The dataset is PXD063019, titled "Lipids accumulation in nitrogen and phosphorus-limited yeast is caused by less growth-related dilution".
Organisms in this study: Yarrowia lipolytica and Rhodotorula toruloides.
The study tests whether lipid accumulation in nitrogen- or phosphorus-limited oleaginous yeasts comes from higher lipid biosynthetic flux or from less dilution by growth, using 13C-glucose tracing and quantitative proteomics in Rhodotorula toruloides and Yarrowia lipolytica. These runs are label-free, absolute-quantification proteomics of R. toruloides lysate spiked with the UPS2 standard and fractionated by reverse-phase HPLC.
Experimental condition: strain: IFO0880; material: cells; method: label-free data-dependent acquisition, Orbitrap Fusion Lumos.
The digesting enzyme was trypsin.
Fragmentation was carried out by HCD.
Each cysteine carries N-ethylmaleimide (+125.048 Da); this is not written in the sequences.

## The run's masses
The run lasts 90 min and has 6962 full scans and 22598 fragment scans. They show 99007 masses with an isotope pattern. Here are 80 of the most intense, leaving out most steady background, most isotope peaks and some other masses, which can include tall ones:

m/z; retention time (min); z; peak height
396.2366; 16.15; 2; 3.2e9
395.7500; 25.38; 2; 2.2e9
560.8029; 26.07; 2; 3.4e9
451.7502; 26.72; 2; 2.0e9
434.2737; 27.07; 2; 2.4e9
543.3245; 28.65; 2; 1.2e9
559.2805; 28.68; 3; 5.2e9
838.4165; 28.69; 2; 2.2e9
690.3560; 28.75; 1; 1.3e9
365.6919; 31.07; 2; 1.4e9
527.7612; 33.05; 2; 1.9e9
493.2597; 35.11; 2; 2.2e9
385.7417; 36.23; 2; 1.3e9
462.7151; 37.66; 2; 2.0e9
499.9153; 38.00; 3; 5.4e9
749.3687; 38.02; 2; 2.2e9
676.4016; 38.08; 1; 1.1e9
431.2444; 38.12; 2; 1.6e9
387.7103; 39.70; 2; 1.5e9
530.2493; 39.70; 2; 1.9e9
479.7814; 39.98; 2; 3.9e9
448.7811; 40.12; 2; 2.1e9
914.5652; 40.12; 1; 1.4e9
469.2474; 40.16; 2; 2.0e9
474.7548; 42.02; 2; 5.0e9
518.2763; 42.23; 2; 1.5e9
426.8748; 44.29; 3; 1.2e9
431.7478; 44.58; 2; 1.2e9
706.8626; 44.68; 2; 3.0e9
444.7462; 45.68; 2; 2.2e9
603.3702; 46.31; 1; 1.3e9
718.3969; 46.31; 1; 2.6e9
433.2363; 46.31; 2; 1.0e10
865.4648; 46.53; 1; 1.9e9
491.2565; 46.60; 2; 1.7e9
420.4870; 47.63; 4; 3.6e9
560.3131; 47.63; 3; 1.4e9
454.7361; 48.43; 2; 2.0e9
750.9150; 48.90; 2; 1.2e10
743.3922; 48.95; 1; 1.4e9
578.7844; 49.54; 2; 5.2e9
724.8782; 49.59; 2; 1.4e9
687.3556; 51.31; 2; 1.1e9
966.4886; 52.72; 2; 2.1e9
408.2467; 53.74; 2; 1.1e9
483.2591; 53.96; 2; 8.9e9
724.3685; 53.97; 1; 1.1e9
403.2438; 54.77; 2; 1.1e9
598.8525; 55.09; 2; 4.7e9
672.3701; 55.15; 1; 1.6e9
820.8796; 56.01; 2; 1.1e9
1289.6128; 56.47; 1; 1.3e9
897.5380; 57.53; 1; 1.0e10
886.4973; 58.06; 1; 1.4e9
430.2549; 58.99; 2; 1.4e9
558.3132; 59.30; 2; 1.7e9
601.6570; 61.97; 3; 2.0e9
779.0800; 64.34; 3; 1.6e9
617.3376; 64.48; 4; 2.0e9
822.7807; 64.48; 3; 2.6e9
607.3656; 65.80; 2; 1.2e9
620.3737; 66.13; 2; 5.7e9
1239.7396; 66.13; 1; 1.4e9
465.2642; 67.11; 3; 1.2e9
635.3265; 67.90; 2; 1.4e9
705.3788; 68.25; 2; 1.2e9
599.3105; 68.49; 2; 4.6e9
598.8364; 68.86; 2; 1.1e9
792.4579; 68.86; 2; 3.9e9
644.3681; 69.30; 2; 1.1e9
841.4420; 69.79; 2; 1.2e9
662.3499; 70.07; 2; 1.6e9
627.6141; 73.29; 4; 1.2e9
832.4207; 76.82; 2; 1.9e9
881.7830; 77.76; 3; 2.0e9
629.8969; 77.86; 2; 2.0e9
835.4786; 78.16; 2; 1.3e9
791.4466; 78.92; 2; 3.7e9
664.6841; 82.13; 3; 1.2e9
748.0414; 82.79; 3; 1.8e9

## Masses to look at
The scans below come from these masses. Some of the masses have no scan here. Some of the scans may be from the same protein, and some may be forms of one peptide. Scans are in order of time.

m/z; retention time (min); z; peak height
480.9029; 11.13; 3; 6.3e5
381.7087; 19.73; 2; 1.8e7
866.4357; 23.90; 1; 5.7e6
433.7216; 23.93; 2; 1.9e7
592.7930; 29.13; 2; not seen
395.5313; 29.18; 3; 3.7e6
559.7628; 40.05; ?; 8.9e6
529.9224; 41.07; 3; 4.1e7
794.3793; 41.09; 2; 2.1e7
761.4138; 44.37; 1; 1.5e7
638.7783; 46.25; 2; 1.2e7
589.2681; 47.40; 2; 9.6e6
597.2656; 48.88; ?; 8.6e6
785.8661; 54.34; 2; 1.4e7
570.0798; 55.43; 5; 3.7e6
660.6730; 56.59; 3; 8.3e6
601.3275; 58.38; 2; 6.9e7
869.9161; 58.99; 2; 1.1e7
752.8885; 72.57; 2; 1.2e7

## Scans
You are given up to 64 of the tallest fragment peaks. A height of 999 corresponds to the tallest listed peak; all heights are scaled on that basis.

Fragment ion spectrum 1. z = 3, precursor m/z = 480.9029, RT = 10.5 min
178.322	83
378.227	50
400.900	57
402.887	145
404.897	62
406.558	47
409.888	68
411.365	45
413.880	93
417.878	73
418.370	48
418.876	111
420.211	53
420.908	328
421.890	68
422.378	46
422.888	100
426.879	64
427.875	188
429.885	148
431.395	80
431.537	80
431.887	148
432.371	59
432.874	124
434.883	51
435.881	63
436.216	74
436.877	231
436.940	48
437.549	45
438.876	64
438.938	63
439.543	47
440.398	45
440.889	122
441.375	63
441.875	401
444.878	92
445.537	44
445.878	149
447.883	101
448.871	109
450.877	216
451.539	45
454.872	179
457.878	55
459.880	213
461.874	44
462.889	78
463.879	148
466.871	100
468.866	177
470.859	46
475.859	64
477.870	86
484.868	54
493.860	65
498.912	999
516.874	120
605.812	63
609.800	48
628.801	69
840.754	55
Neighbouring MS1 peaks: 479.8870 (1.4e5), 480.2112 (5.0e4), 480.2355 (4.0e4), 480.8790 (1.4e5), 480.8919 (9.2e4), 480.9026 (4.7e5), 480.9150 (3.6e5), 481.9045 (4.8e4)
First choice: no confident match

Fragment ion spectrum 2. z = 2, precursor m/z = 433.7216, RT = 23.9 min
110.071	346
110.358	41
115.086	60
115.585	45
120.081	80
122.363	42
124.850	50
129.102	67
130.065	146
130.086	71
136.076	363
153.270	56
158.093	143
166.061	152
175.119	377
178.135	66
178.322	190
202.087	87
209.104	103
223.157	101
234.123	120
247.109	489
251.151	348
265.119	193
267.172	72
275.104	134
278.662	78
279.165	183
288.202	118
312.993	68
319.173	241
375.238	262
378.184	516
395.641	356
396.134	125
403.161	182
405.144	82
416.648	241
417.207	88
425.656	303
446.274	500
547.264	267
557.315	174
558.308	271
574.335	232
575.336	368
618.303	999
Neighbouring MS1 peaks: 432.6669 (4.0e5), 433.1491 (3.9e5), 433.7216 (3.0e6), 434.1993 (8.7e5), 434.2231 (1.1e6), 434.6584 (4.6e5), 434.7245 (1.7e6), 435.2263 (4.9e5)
First choice: EYQASLR
Certainty: fairly confident
Source protein: Methylenetetrahydrofolate dehydrogenase (FGENESH: predicted gene_2.630, A0A0K3CAM5)
What each peak is: y1 +R 175.119, y2 +L 288.202, y3 +S 375.238, y4 +A 446.274, y5 +Q 574.335, y1-17 158.093, y5-17 557.315, y5-18^2 278.662, b2-18 275.104, b3-18 403.161, a2 265.119, imm(Y) 136.076

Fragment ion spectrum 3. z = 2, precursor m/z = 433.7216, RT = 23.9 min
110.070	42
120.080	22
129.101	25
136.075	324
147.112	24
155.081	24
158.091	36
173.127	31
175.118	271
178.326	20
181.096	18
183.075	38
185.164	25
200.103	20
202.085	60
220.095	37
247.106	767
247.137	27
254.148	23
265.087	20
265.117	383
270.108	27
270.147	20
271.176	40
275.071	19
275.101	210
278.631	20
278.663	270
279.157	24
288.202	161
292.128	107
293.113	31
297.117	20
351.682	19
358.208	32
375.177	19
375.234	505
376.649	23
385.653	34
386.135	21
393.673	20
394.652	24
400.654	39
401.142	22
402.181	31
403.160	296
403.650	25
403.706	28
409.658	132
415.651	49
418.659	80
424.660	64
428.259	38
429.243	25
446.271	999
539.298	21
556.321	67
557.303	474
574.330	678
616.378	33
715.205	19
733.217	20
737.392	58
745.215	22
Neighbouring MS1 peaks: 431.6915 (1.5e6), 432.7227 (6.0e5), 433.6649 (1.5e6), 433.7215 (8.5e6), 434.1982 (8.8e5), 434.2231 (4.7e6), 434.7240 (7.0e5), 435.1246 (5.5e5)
Same precursor as scan 2 and at about the same time. The peaks in common include that scan's y1, y2, y3, y4 and y5.
First choice: EYQASLR
Certainty: confident
Source protein: Methylenetetrahydrofolate dehydrogenase (FGENESH: predicted gene_2.630, A0A0K3CAM5)
What each peak is: y1 +R 175.118, y2 +L 288.202, y3 +S 375.234, y4 +A 446.271, y5 +Q 574.330, y6 +Y 737.392, b2 +EY 293.113, y1-17 158.091, y2-17 271.176, y3-17 358.208, y4-18 428.259, y4-17 429.243, y5-18 556.321, y5-17 557.303, y5-18^2 278.663, y5-17^2 279.157, b2-18 275.101, b3-18 403.160, a2 265.117, int(QA) 200.103, int(YQ) 292.128, imm(Y) 136.075

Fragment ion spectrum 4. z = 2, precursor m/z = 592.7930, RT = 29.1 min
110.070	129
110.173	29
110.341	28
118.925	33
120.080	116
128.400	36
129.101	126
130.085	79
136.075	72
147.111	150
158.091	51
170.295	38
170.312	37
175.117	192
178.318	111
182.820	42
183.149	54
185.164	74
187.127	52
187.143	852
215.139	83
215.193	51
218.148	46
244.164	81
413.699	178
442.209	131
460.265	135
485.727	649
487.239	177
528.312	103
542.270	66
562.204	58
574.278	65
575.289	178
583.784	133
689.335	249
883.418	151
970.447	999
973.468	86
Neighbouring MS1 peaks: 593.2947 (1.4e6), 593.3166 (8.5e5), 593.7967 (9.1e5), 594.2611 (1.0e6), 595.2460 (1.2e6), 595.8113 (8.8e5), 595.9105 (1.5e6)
First choice: TISGHNDWVR
Certainty: confident
Source protein: Nuclear distribution protein PAC1 (PAC1, A0A511KGR0)
What each peak is: y1 +R 175.117, y3 +WV 460.265, y4 +D 575.289, y5 +N 689.335, y6^2 +H 413.699, y7 +G 883.418, y7^2 442.209, y8 +S 970.447, y8^2 485.727, y9^2 +I 542.270, b2 +TI 215.139, y1-17 158.091, a2 187.143, precursor-18^2 583.784, imm(H) 110.070

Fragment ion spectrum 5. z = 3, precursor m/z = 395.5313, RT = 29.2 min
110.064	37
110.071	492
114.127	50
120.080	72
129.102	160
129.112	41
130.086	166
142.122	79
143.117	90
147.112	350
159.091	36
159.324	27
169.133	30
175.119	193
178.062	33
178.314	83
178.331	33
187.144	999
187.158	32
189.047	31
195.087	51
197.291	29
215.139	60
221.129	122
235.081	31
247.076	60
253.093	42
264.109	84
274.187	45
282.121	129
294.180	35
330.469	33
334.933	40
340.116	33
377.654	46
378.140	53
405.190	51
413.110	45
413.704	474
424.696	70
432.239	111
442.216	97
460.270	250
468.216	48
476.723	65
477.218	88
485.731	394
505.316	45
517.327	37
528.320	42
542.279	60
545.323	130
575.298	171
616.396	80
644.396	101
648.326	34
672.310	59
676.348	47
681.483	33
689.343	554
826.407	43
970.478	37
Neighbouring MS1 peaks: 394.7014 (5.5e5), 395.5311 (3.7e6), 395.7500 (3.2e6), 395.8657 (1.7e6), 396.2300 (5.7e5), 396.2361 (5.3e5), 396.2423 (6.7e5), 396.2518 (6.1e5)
Same neutral mass as scan 4, in a different charge state and at about the same time. Recurring here: that scan's y1, y3, y4, y5, y6^2, y7^2, y8^2 and y9^2.
First choice: TISGHNDWVR
Certainty: confident
Source protein: Nuclear distribution protein PAC1 (PAC1, A0A511KGR0)
What each peak is: y1 +R 175.119, y2 +V 274.187, y3 +W 460.270, y4 +D 575.298, y5 +N 689.343, y6 +H 826.407, y6^2 413.704, y7^2 +G 442.216, y8^2 +S 485.731, y9^2 +I 542.279, b2 +TI 215.139, y5-17 672.310, y6-17^2 405.190, y8-18^2 476.723, y8-17^2 477.218, a2 187.144, int(GH) 195.087, int(SGH-18) 264.109, int(SGH) 282.121, imm(H) 110.071, imm(W) 159.091

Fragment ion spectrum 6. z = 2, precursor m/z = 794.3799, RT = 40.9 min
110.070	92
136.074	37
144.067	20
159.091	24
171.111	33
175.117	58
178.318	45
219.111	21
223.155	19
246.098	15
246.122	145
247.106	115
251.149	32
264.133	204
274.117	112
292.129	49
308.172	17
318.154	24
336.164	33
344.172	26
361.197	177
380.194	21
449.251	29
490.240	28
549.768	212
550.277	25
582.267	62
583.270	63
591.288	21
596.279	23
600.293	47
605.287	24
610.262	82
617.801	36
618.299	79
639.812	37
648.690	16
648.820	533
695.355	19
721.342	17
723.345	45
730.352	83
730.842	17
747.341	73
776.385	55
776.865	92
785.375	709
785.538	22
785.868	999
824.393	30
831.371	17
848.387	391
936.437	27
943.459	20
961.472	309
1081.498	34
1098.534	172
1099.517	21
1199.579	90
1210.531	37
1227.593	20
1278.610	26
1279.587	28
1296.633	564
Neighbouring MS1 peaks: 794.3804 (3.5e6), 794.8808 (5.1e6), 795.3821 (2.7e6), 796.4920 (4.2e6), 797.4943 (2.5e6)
First choice: QYPTHLTEQEWR
Certainty: confident
Source protein: Peptide-methionine (R)-S-oxide reductase (FGENESH: predicted gene_1.701, A0A0K3C8N3)
What each peak is: y1 +R 175.117, y2 +W 361.197, y3 +E 490.240, y4 +Q 618.299, y5 +E 747.341, y6 +T 848.387, y7 +L 961.472, y9 +TH 1199.579, y9^2 600.293, y10 +P 1296.633, y10^2 648.820, y11^2 +Y 730.352, b2 +QY 292.129, b9^2 549.768, y2-17 344.172, y7-18 943.459, y9-18^2 591.288, y10-18 1278.610, y10-18^2 639.812, y11-18^2 721.342, b2-18 274.117, b5-17 610.262, b6-17 723.345, b7-17 824.393, b9-17 1081.498, b10-17 1210.531, a2 264.133, precursor-18^2 785.375, precursor-17^2 785.868, int(HL-28) 223.155, int(HL) 251.149, int(PTH-18) 318.154, int(PTH) 336.164, int(PTHL) 449.251, imm(H) 110.070, imm(Y) 136.074, imm(W) 159.091

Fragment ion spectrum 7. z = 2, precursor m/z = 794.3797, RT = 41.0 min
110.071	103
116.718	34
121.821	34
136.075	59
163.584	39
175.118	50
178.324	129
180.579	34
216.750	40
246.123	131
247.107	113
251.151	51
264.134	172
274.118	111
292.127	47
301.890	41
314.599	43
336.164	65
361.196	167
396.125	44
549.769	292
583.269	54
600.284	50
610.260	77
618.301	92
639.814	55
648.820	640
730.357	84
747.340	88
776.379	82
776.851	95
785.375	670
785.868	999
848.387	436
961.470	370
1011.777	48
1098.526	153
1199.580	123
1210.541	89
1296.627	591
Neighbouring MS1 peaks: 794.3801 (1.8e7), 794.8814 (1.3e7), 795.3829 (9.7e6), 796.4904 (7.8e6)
The same precursor as scan 6 and at about the same time. Shared peaks include scan 6's y5, y6, y7, y9, y9^2, y10, y10^2 and y11^2.
First choice: QYPTHLTEQEWR
Certainty: confident
Source protein: Peptide-methionine (R)-S-oxide reductase (FGENESH: predicted gene_1.701, A0A0K3C8N3)
What each peak is: y1 +R 175.118, y2 +W 361.196, y4 +QE 618.301, y5 +E 747.340, y6 +T 848.387, y7 +L 961.470, y9 +TH 1199.580, y9^2 600.284, y10 +P 1296.627, y10^2 648.820, y11^2 +Y 730.357, b2 +QY 292.127, b9 1098.526, b9^2 549.769, y10-18^2 639.814, b2-18 274.118, b5-17 610.260, b10-17 1210.541, a2 264.134, precursor-18^2 785.375, precursor-17^2 785.868, int(HL) 251.151, int(PTH) 336.164, imm(H) 110.071, imm(Y) 136.075

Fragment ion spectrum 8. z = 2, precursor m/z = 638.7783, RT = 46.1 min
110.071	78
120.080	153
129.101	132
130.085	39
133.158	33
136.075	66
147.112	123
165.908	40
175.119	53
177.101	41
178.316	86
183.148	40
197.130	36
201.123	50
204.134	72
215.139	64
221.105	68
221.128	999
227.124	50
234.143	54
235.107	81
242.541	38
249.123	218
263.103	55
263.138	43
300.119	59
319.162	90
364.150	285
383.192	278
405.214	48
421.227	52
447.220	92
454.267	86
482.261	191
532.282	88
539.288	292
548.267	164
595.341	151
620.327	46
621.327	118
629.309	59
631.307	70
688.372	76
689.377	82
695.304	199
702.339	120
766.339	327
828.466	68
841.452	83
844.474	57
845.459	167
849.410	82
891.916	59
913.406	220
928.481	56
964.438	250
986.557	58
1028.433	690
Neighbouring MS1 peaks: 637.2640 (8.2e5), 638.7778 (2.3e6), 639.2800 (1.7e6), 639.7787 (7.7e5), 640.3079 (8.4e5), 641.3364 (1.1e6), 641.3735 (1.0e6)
First choice: TFDFAM[Oxidation]TGADGK
Certainty: confident
Source protein: Ubiquitin carboxyl-terminal hydrolase (FGENESH: predicted gene_7.236, A0A0K3CHM8)
What each peak is: y1 +K 147.112, y2 +G 204.134, y3 +D 319.162, y5 +GA 447.220, y6 +T 548.267, y7 +M[Oxidation] 695.304, y8 +A 766.339, y9 +F 913.406, y10 +D 1028.433, b2 +TF 249.123, b3 +D 364.150, y1-18 129.101, y1-17 130.085, y7-64 631.307, y8-64 702.339, y9-64 849.410, y10-64 964.438, a2 221.128, int(FD-28) 235.107, int(FD) 263.103, imm(F) 120.080

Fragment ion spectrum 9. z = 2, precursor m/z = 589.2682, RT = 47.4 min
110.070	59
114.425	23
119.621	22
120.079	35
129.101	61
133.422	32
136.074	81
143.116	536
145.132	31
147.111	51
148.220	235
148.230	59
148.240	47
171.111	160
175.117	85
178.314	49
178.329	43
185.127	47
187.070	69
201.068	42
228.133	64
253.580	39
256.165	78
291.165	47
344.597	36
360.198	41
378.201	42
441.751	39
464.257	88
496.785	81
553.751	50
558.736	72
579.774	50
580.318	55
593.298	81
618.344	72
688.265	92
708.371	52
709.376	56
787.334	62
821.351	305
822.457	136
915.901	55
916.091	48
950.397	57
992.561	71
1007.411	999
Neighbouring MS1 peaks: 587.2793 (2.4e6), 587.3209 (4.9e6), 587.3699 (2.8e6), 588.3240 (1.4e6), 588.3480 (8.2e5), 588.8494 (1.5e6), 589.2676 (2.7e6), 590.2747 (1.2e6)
First choice: AVGECEAAFR
Certainty: confident
Source protein: BY PROTMAP: gi|472586126|gb|EMS23654.1| Legume-like lectin [Rhodosporidium toruloides NP11] gi|647397790|emb|CDR41054.1| RHTO0S05e11254g1_1 [Rhodosporidium toruloides] (FGENESH: predicted gene_12.327, A0A0K3CSZ4)
What each peak is: y1 +R 175.117, y4 +AAF 464.257, y5 +E 593.298, y6 +C 821.351, y7 +E 950.397, y8 +G 1007.411, y9^2 +V 553.751, b2 +AV 171.111, b3 +G 228.133, a2 143.116, int(GE) 187.070, imm(F) 120.079

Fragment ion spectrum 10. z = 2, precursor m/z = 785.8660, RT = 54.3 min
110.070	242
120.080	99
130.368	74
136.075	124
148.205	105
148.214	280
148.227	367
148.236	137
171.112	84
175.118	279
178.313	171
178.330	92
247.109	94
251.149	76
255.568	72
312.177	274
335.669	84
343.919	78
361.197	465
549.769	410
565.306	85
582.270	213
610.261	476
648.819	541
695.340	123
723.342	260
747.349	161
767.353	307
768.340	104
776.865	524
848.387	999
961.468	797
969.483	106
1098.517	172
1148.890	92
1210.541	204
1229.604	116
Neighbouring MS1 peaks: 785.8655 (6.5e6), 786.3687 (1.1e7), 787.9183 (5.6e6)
Compared with scan 7, the neutral mass is about 17.03 Da lighter. The peaks in common include scan 7's y1, y2, y5, y6, y7 and y10^2.
First choice: [Gln->pyro-Glu]-QYPTHLTEQEWR
Certainty: confident
Source protein: Peptide-methionine (R)-S-oxide reductase (FGENESH: predicted gene_1.701, A0A0K3C8N3)
What each peak is: y1 +R 175.118, y2 +W 361.197, y5 +EQE 747.349, y6 +T 848.387, y7 +L 961.468, y8 +H 1098.517, y8^2 549.769, y10^2 +PT 648.819, b5 610.261, b6 +L 723.342, b10 1210.541, a2 247.109, precursor-18^2 776.865, int(HL) 251.149, imm(H) 110.070, imm(Y) 136.075

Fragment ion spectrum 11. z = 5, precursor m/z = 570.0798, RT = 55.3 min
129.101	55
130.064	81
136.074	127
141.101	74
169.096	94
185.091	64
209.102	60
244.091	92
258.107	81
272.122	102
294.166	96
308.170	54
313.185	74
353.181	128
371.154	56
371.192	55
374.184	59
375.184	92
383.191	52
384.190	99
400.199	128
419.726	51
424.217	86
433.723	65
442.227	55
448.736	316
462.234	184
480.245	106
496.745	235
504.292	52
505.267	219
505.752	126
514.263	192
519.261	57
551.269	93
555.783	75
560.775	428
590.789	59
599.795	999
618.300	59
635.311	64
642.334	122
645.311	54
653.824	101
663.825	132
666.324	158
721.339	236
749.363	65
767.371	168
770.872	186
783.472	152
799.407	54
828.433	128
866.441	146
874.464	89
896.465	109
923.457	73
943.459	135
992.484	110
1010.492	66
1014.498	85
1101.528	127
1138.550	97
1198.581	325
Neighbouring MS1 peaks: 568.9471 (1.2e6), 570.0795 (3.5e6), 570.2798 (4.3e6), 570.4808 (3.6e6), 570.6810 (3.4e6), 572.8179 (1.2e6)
First choice: RHWWTVGSQPAVDGAPSADSVHGFGPK
Certainty: confident
Source protein: BY PROTMAP: gi|647401616|emb|CDR47978.1| RHTO0S15e04522g1_1 [Rhodosporidium toruloides] (FGENESH: predicted gene_7.352, A0A0K3CLL9)
What each peak is: y6 642.334, y8 +SV 828.433, y9 +D 943.459, y10 +A 1014.498, y11 +S 1101.528, y11^2 551.269, y12 +P 1198.581, y12^2 599.795, y12^3 400.199, y13^2 +A 635.311, y14^2 +G 663.825, y15^2 +D 721.339, y16^2 +V 770.872, b2 +RH 294.166, b3 +W 480.245, b4 +W 666.324, b5 +T 767.371, b5^2 384.190, b6 +V 866.441, b6^2 433.723, b7 +G 923.457, b7^2 462.234, b8 +S 1010.492, b8^2 505.752, b9 +Q 1138.550, b10^2 +P 618.300, b11^2 +A 653.824, y1-18 129.101, y12-18^2 590.789, b5-18 749.363, b5-18^2 375.184, b8-18 992.484, b8-18^2 496.745, b9-18^2 560.775, b11-17^2 645.311, int(PA-28) 141.101, int(PA) 169.096, int(PS) 185.091, int(DGA) 244.091, int(VDG) 272.122, int(PSAD) 371.154, int(PAVD) 383.191

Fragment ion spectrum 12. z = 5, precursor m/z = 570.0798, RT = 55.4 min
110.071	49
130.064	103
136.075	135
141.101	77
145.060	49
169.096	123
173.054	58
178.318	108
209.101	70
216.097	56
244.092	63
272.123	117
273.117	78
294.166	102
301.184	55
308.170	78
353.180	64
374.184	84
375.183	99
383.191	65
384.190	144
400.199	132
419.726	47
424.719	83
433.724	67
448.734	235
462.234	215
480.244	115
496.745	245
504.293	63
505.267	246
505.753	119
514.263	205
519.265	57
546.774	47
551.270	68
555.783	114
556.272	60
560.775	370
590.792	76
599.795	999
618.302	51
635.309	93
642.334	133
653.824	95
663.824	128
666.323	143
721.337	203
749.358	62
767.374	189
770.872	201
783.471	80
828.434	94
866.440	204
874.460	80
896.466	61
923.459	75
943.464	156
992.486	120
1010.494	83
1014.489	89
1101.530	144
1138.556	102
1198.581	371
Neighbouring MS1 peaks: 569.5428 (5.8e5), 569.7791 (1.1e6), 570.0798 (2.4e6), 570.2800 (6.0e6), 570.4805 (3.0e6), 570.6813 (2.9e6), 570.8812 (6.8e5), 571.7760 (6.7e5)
The same precursor as scan 11 and at about the same time. Recurring here: scan 11's y11^2, y12, y12^2, y12^3, y13^2, y14^2, y15^2 and y16^2.
First choice: RHWWTVGSQPAVDGAPSADSVHGFGPK
Certainty: confident
Source protein: BY PROTMAP: gi|647401616|emb|CDR47978.1| RHTO0S15e04522g1_1 [Rhodosporidium toruloides] (FGENESH: predicted gene_7.352, A0A0K3CLL9)
What each peak is: y3 +GPK 301.184, y6 +HGF 642.334, y8 +SV 828.434, y9 +D 943.464, y10 +A 1014.489, y11 +S 1101.530, y11^2 551.270, y12 +P 1198.581, y12^2 599.795, y12^3 400.199, y13^2 +A 635.309, y14^2 +G 663.824, y15^2 +D 721.337, y16^2 +V 770.872, b2 +RH 294.166, b3 +W 480.244, b4 +W 666.323, b5 +T 767.374, b5^2 384.190, b6 +V 866.440, b6^2 433.724, b7 +G 923.459, b7^2 462.234, b8 +S 1010.494, b8^2 505.753, b9 +Q 1138.556, b10^2 +P 618.302, b11^2 +A 653.824, y12-18^2 590.792, b5-18 749.358, b5-18^2 375.183, b6-18^2 424.719, b8-18 992.486, b8-18^2 496.745, b9-18^2 560.775, int(PA-28) 141.101, int(GS) 145.060, int(PA) 169.096, int(DG) 173.054, int(SQ) 216.097, int(DGA) 244.092, int(VDG) 272.123, int(GSQ) 273.117, int(PAVD) 383.191, imm(H) 110.071

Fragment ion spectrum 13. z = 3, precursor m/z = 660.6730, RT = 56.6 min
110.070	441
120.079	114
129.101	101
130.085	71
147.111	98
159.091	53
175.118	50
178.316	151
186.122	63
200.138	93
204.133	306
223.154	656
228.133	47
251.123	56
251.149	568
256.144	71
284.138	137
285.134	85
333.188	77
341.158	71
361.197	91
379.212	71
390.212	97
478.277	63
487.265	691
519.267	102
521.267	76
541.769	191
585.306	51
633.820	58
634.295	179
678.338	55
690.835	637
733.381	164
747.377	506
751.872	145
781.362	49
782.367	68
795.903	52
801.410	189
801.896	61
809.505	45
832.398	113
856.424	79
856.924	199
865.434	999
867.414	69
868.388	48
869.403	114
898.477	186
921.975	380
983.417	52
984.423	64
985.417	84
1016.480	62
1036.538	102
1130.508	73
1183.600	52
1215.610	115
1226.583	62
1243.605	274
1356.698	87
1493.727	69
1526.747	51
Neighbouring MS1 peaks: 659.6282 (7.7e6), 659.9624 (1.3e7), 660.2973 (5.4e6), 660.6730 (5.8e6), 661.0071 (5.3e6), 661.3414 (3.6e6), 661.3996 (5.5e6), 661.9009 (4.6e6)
First choice: HIQVFGERDPSNIPWGK
Certainty: confident
Source protein: Glyceraldehyde-3-phosphate dehydrogenase (GPD, Q6CCU7, Yarrowia lipolytica)
What each peak is: y1 +K 147.111, y2 +G 204.133, y3 +W 390.212, y4 +P 487.265, y8 898.477, y10^2 +RD 585.306, y12^2 +GE 678.338, y13^2 +F 751.872, y15^2 +QV 865.434, y16^2 +I 921.975, b2 +HI 251.149, b3 +Q 379.212, b4 +V 478.277, b9^2 541.769, b12^2 +PSN 690.835, b13^2 +I 747.377, b14^2 +P 795.903, y1-18 129.101, y1-17 130.085, y2-18 186.122, y15-18^2 856.424, y15-17^2 856.924, b3-18 361.197, a2 223.154, int(PW-28) 256.144, int(PW) 284.138, int(PWG) 341.158, imm(H) 110.070, imm(F) 120.079, imm(W) 159.091
Probably mixed in: NLSHAIDNEDSFDWTGR/3 at m/z 659.63, with y1 175.118, b2 228.133, y3 333.188, y4 519.267, y5 634.295, y6 781.362, y7 868.388, y8 983.417

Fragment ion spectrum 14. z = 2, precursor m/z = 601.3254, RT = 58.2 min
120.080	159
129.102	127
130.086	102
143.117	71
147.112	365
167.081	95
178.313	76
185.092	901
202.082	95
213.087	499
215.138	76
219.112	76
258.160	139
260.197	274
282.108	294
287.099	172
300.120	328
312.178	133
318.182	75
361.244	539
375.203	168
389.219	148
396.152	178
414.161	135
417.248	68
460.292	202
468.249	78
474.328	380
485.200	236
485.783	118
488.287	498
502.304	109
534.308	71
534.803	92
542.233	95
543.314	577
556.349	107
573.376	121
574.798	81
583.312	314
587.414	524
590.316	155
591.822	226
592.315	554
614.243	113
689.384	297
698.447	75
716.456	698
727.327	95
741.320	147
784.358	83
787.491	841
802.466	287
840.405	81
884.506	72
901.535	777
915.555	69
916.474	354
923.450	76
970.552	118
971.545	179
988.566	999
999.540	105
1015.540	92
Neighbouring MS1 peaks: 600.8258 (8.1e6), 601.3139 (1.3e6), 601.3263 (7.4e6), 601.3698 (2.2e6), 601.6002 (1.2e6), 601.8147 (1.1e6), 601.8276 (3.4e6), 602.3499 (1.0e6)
First choice: DPSNAELLTLK picked at isotope +1
Certainty: confident
Source protein: BY PROTMAP: gi|342319356|gb|EGU11305.1| polyketide synthase [Rhodotorula glutinis ATCC 204091] (FGENESH: predicted gene_1.270, A0A0K3C4A0)
What each peak is: y1 +K 147.112, y2 +L 260.197, y3 +T 361.244, y4 +L 474.328, y5 +L 587.414, y6 +E 716.456, y7 +A 787.491, y8 +N 901.535, y9 +S 988.566, y10^2 +P 543.314, b2 +DP 213.087, b3 +S 300.120, b4 +N 414.161, b5 +A 485.200, b6 +E 614.243, b7 +L 727.327, b8 +L 840.405, y1-18 129.102, y1-17 130.086, y6-18 698.447, y8-17 884.506, y9-18 970.552, y9-17 971.545, y9-18^2 485.783, y10-18^2 534.308, y10-17^2 534.803, b3-18 282.108, b4-18 396.152, b9-18 923.450, a2 185.092, precursor-18^2 591.822, precursor-17^2 592.315, int(SN) 202.082, int(LT) 215.138

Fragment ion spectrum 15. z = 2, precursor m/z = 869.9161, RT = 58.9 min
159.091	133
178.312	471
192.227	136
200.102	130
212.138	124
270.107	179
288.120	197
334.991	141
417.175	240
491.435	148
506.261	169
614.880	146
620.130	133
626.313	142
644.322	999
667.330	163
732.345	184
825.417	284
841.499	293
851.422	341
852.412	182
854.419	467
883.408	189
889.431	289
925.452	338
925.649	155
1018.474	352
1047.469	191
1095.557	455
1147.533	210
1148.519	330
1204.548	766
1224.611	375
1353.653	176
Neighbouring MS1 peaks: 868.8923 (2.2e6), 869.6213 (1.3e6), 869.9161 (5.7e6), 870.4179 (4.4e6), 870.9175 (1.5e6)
First choice: WAQEEGLAGYVETSAK
Certainty: fairly confident
Source protein: Ras family-domain containing protein (AAT19DRAFT_13843, A0A2T0A9Y1)
What each peak is: y8 854.419, y9 +A 925.452, y11 +GL 1095.557, y12 +E 1224.611, y13 +E 1353.653, b11 1204.548, y14-18^2 732.345, imm(W) 159.091

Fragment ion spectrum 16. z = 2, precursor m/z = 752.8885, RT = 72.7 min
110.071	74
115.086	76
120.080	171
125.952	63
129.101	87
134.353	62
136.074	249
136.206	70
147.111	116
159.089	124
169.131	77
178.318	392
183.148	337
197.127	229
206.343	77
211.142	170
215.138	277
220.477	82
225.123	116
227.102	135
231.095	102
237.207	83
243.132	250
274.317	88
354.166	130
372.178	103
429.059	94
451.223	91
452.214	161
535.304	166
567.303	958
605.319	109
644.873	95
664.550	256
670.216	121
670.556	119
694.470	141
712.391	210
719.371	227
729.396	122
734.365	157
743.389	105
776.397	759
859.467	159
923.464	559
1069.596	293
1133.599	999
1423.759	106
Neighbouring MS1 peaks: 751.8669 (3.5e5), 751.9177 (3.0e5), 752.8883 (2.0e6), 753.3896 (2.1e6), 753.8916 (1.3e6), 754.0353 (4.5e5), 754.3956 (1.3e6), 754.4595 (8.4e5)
First choice: ELEPLFGPGLTGM[Oxidation]K
Certainty: confident
Source protein: Ubiquitin carboxyl-terminal hydrolase (FGENESH: predicted gene_7.236, A0A0K3CHM8)
What each peak is: y1 +K 147.111, y4 +TGM[Oxidation] 452.214, y7 +PGL 719.371, y8 +G 776.397, y9 +F 923.464, y11 +PL 1133.599, y11^2 567.303, b2 +EL 243.132, b3 +E 372.178, b6 +PLF 729.396, y1-18 129.101, y9-64 859.467, y11-64 1069.596, y11-64^2 535.304, b2-18 225.123, b3-18 354.166, b4-18 451.223, a2 215.138, int(PL-28) 183.148, int(PL) 211.142, int(EP) 227.102, imm(F) 120.080

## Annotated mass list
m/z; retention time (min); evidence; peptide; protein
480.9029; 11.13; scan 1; not assigned; -
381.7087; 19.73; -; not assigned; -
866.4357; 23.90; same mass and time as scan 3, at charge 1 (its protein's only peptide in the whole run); EYQASLR; Methylenetetrahydrofolate dehydrogenase (A0A0K3CAM5) (rests on one peptide)
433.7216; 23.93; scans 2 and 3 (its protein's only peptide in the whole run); EYQASLR; Methylenetetrahydrofolate dehydrogenase (A0A0K3CAM5) (rests on one peptide)
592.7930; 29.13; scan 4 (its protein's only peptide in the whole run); TISGHNDWVR; PAC1 (rests on one peptide)
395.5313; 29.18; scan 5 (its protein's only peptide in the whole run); TISGHNDWVR; PAC1 (rests on one peptide)
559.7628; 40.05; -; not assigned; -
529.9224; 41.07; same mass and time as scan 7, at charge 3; QYPTHLTEQEWR; Peptide-methionine (R)-S-oxide reductase (A0A0K3C8N3)
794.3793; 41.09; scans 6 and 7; QYPTHLTEQEWR; Peptide-methionine (R)-S-oxide reductase (A0A0K3C8N3)
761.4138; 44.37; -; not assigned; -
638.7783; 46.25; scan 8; TFDFAM[Oxidation]TGADGK; Ubiquitin carboxyl-terminal hydrolase (A0A0K3CHM8)
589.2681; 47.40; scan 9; AVGECEAAFR; BY PROTMAP: gi|472586126|gb|EMS23654.1| Legume-like lectin [Rhodosporidium toruloides NP11] gi|647397790|emb|CDR41054.1| RHTO0S05e11254g1_1 [Rhodosporidium toruloides] (A0A0K3CSZ4)
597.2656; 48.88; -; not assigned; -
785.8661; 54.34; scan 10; [Gln->pyro-Glu]-QYPTHLTEQEWR; Peptide-methionine (R)-S-oxide reductase (A0A0K3C8N3)
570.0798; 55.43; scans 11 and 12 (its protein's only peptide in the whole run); RHWWTVGSQPAVDGAPSADSVHGFGPK; BY PROTMAP: gi|647401616|emb|CDR47978.1| RHTO0S15e04522g1_1 [Rhodosporidium toruloides] (A0A0K3CLL9) (rests on one peptide)
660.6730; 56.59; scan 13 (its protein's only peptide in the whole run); HIQVFGERDPSNIPWGK; GPD (rests on one peptide)
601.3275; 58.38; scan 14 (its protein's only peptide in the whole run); DPSNAELLTLK picked at isotope +1; BY PROTMAP: gi|342319356|gb|EGU11305.1| polyketide synthase [Rhodotorula glutinis ATCC 204091] (A0A0K3C4A0) (rests on one peptide)
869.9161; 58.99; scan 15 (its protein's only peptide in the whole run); WAQEEGLAGYVETSAK; Ras family-domain containing protein (A0A2T0A9Y1) (rests on one peptide)
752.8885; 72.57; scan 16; ELEPLFGPGLTGM[Oxidation]K; Ubiquitin carboxyl-terminal hydrolase (A0A0K3CHM8)

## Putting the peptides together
- Scans 8 and 16: 2 peptides of Ubiquitin carboxyl-terminal hydrolase (FGENESH: predicted gene_7.236, A0A0K3CHM8). These scans cover residues 291-316 of its 840 residues.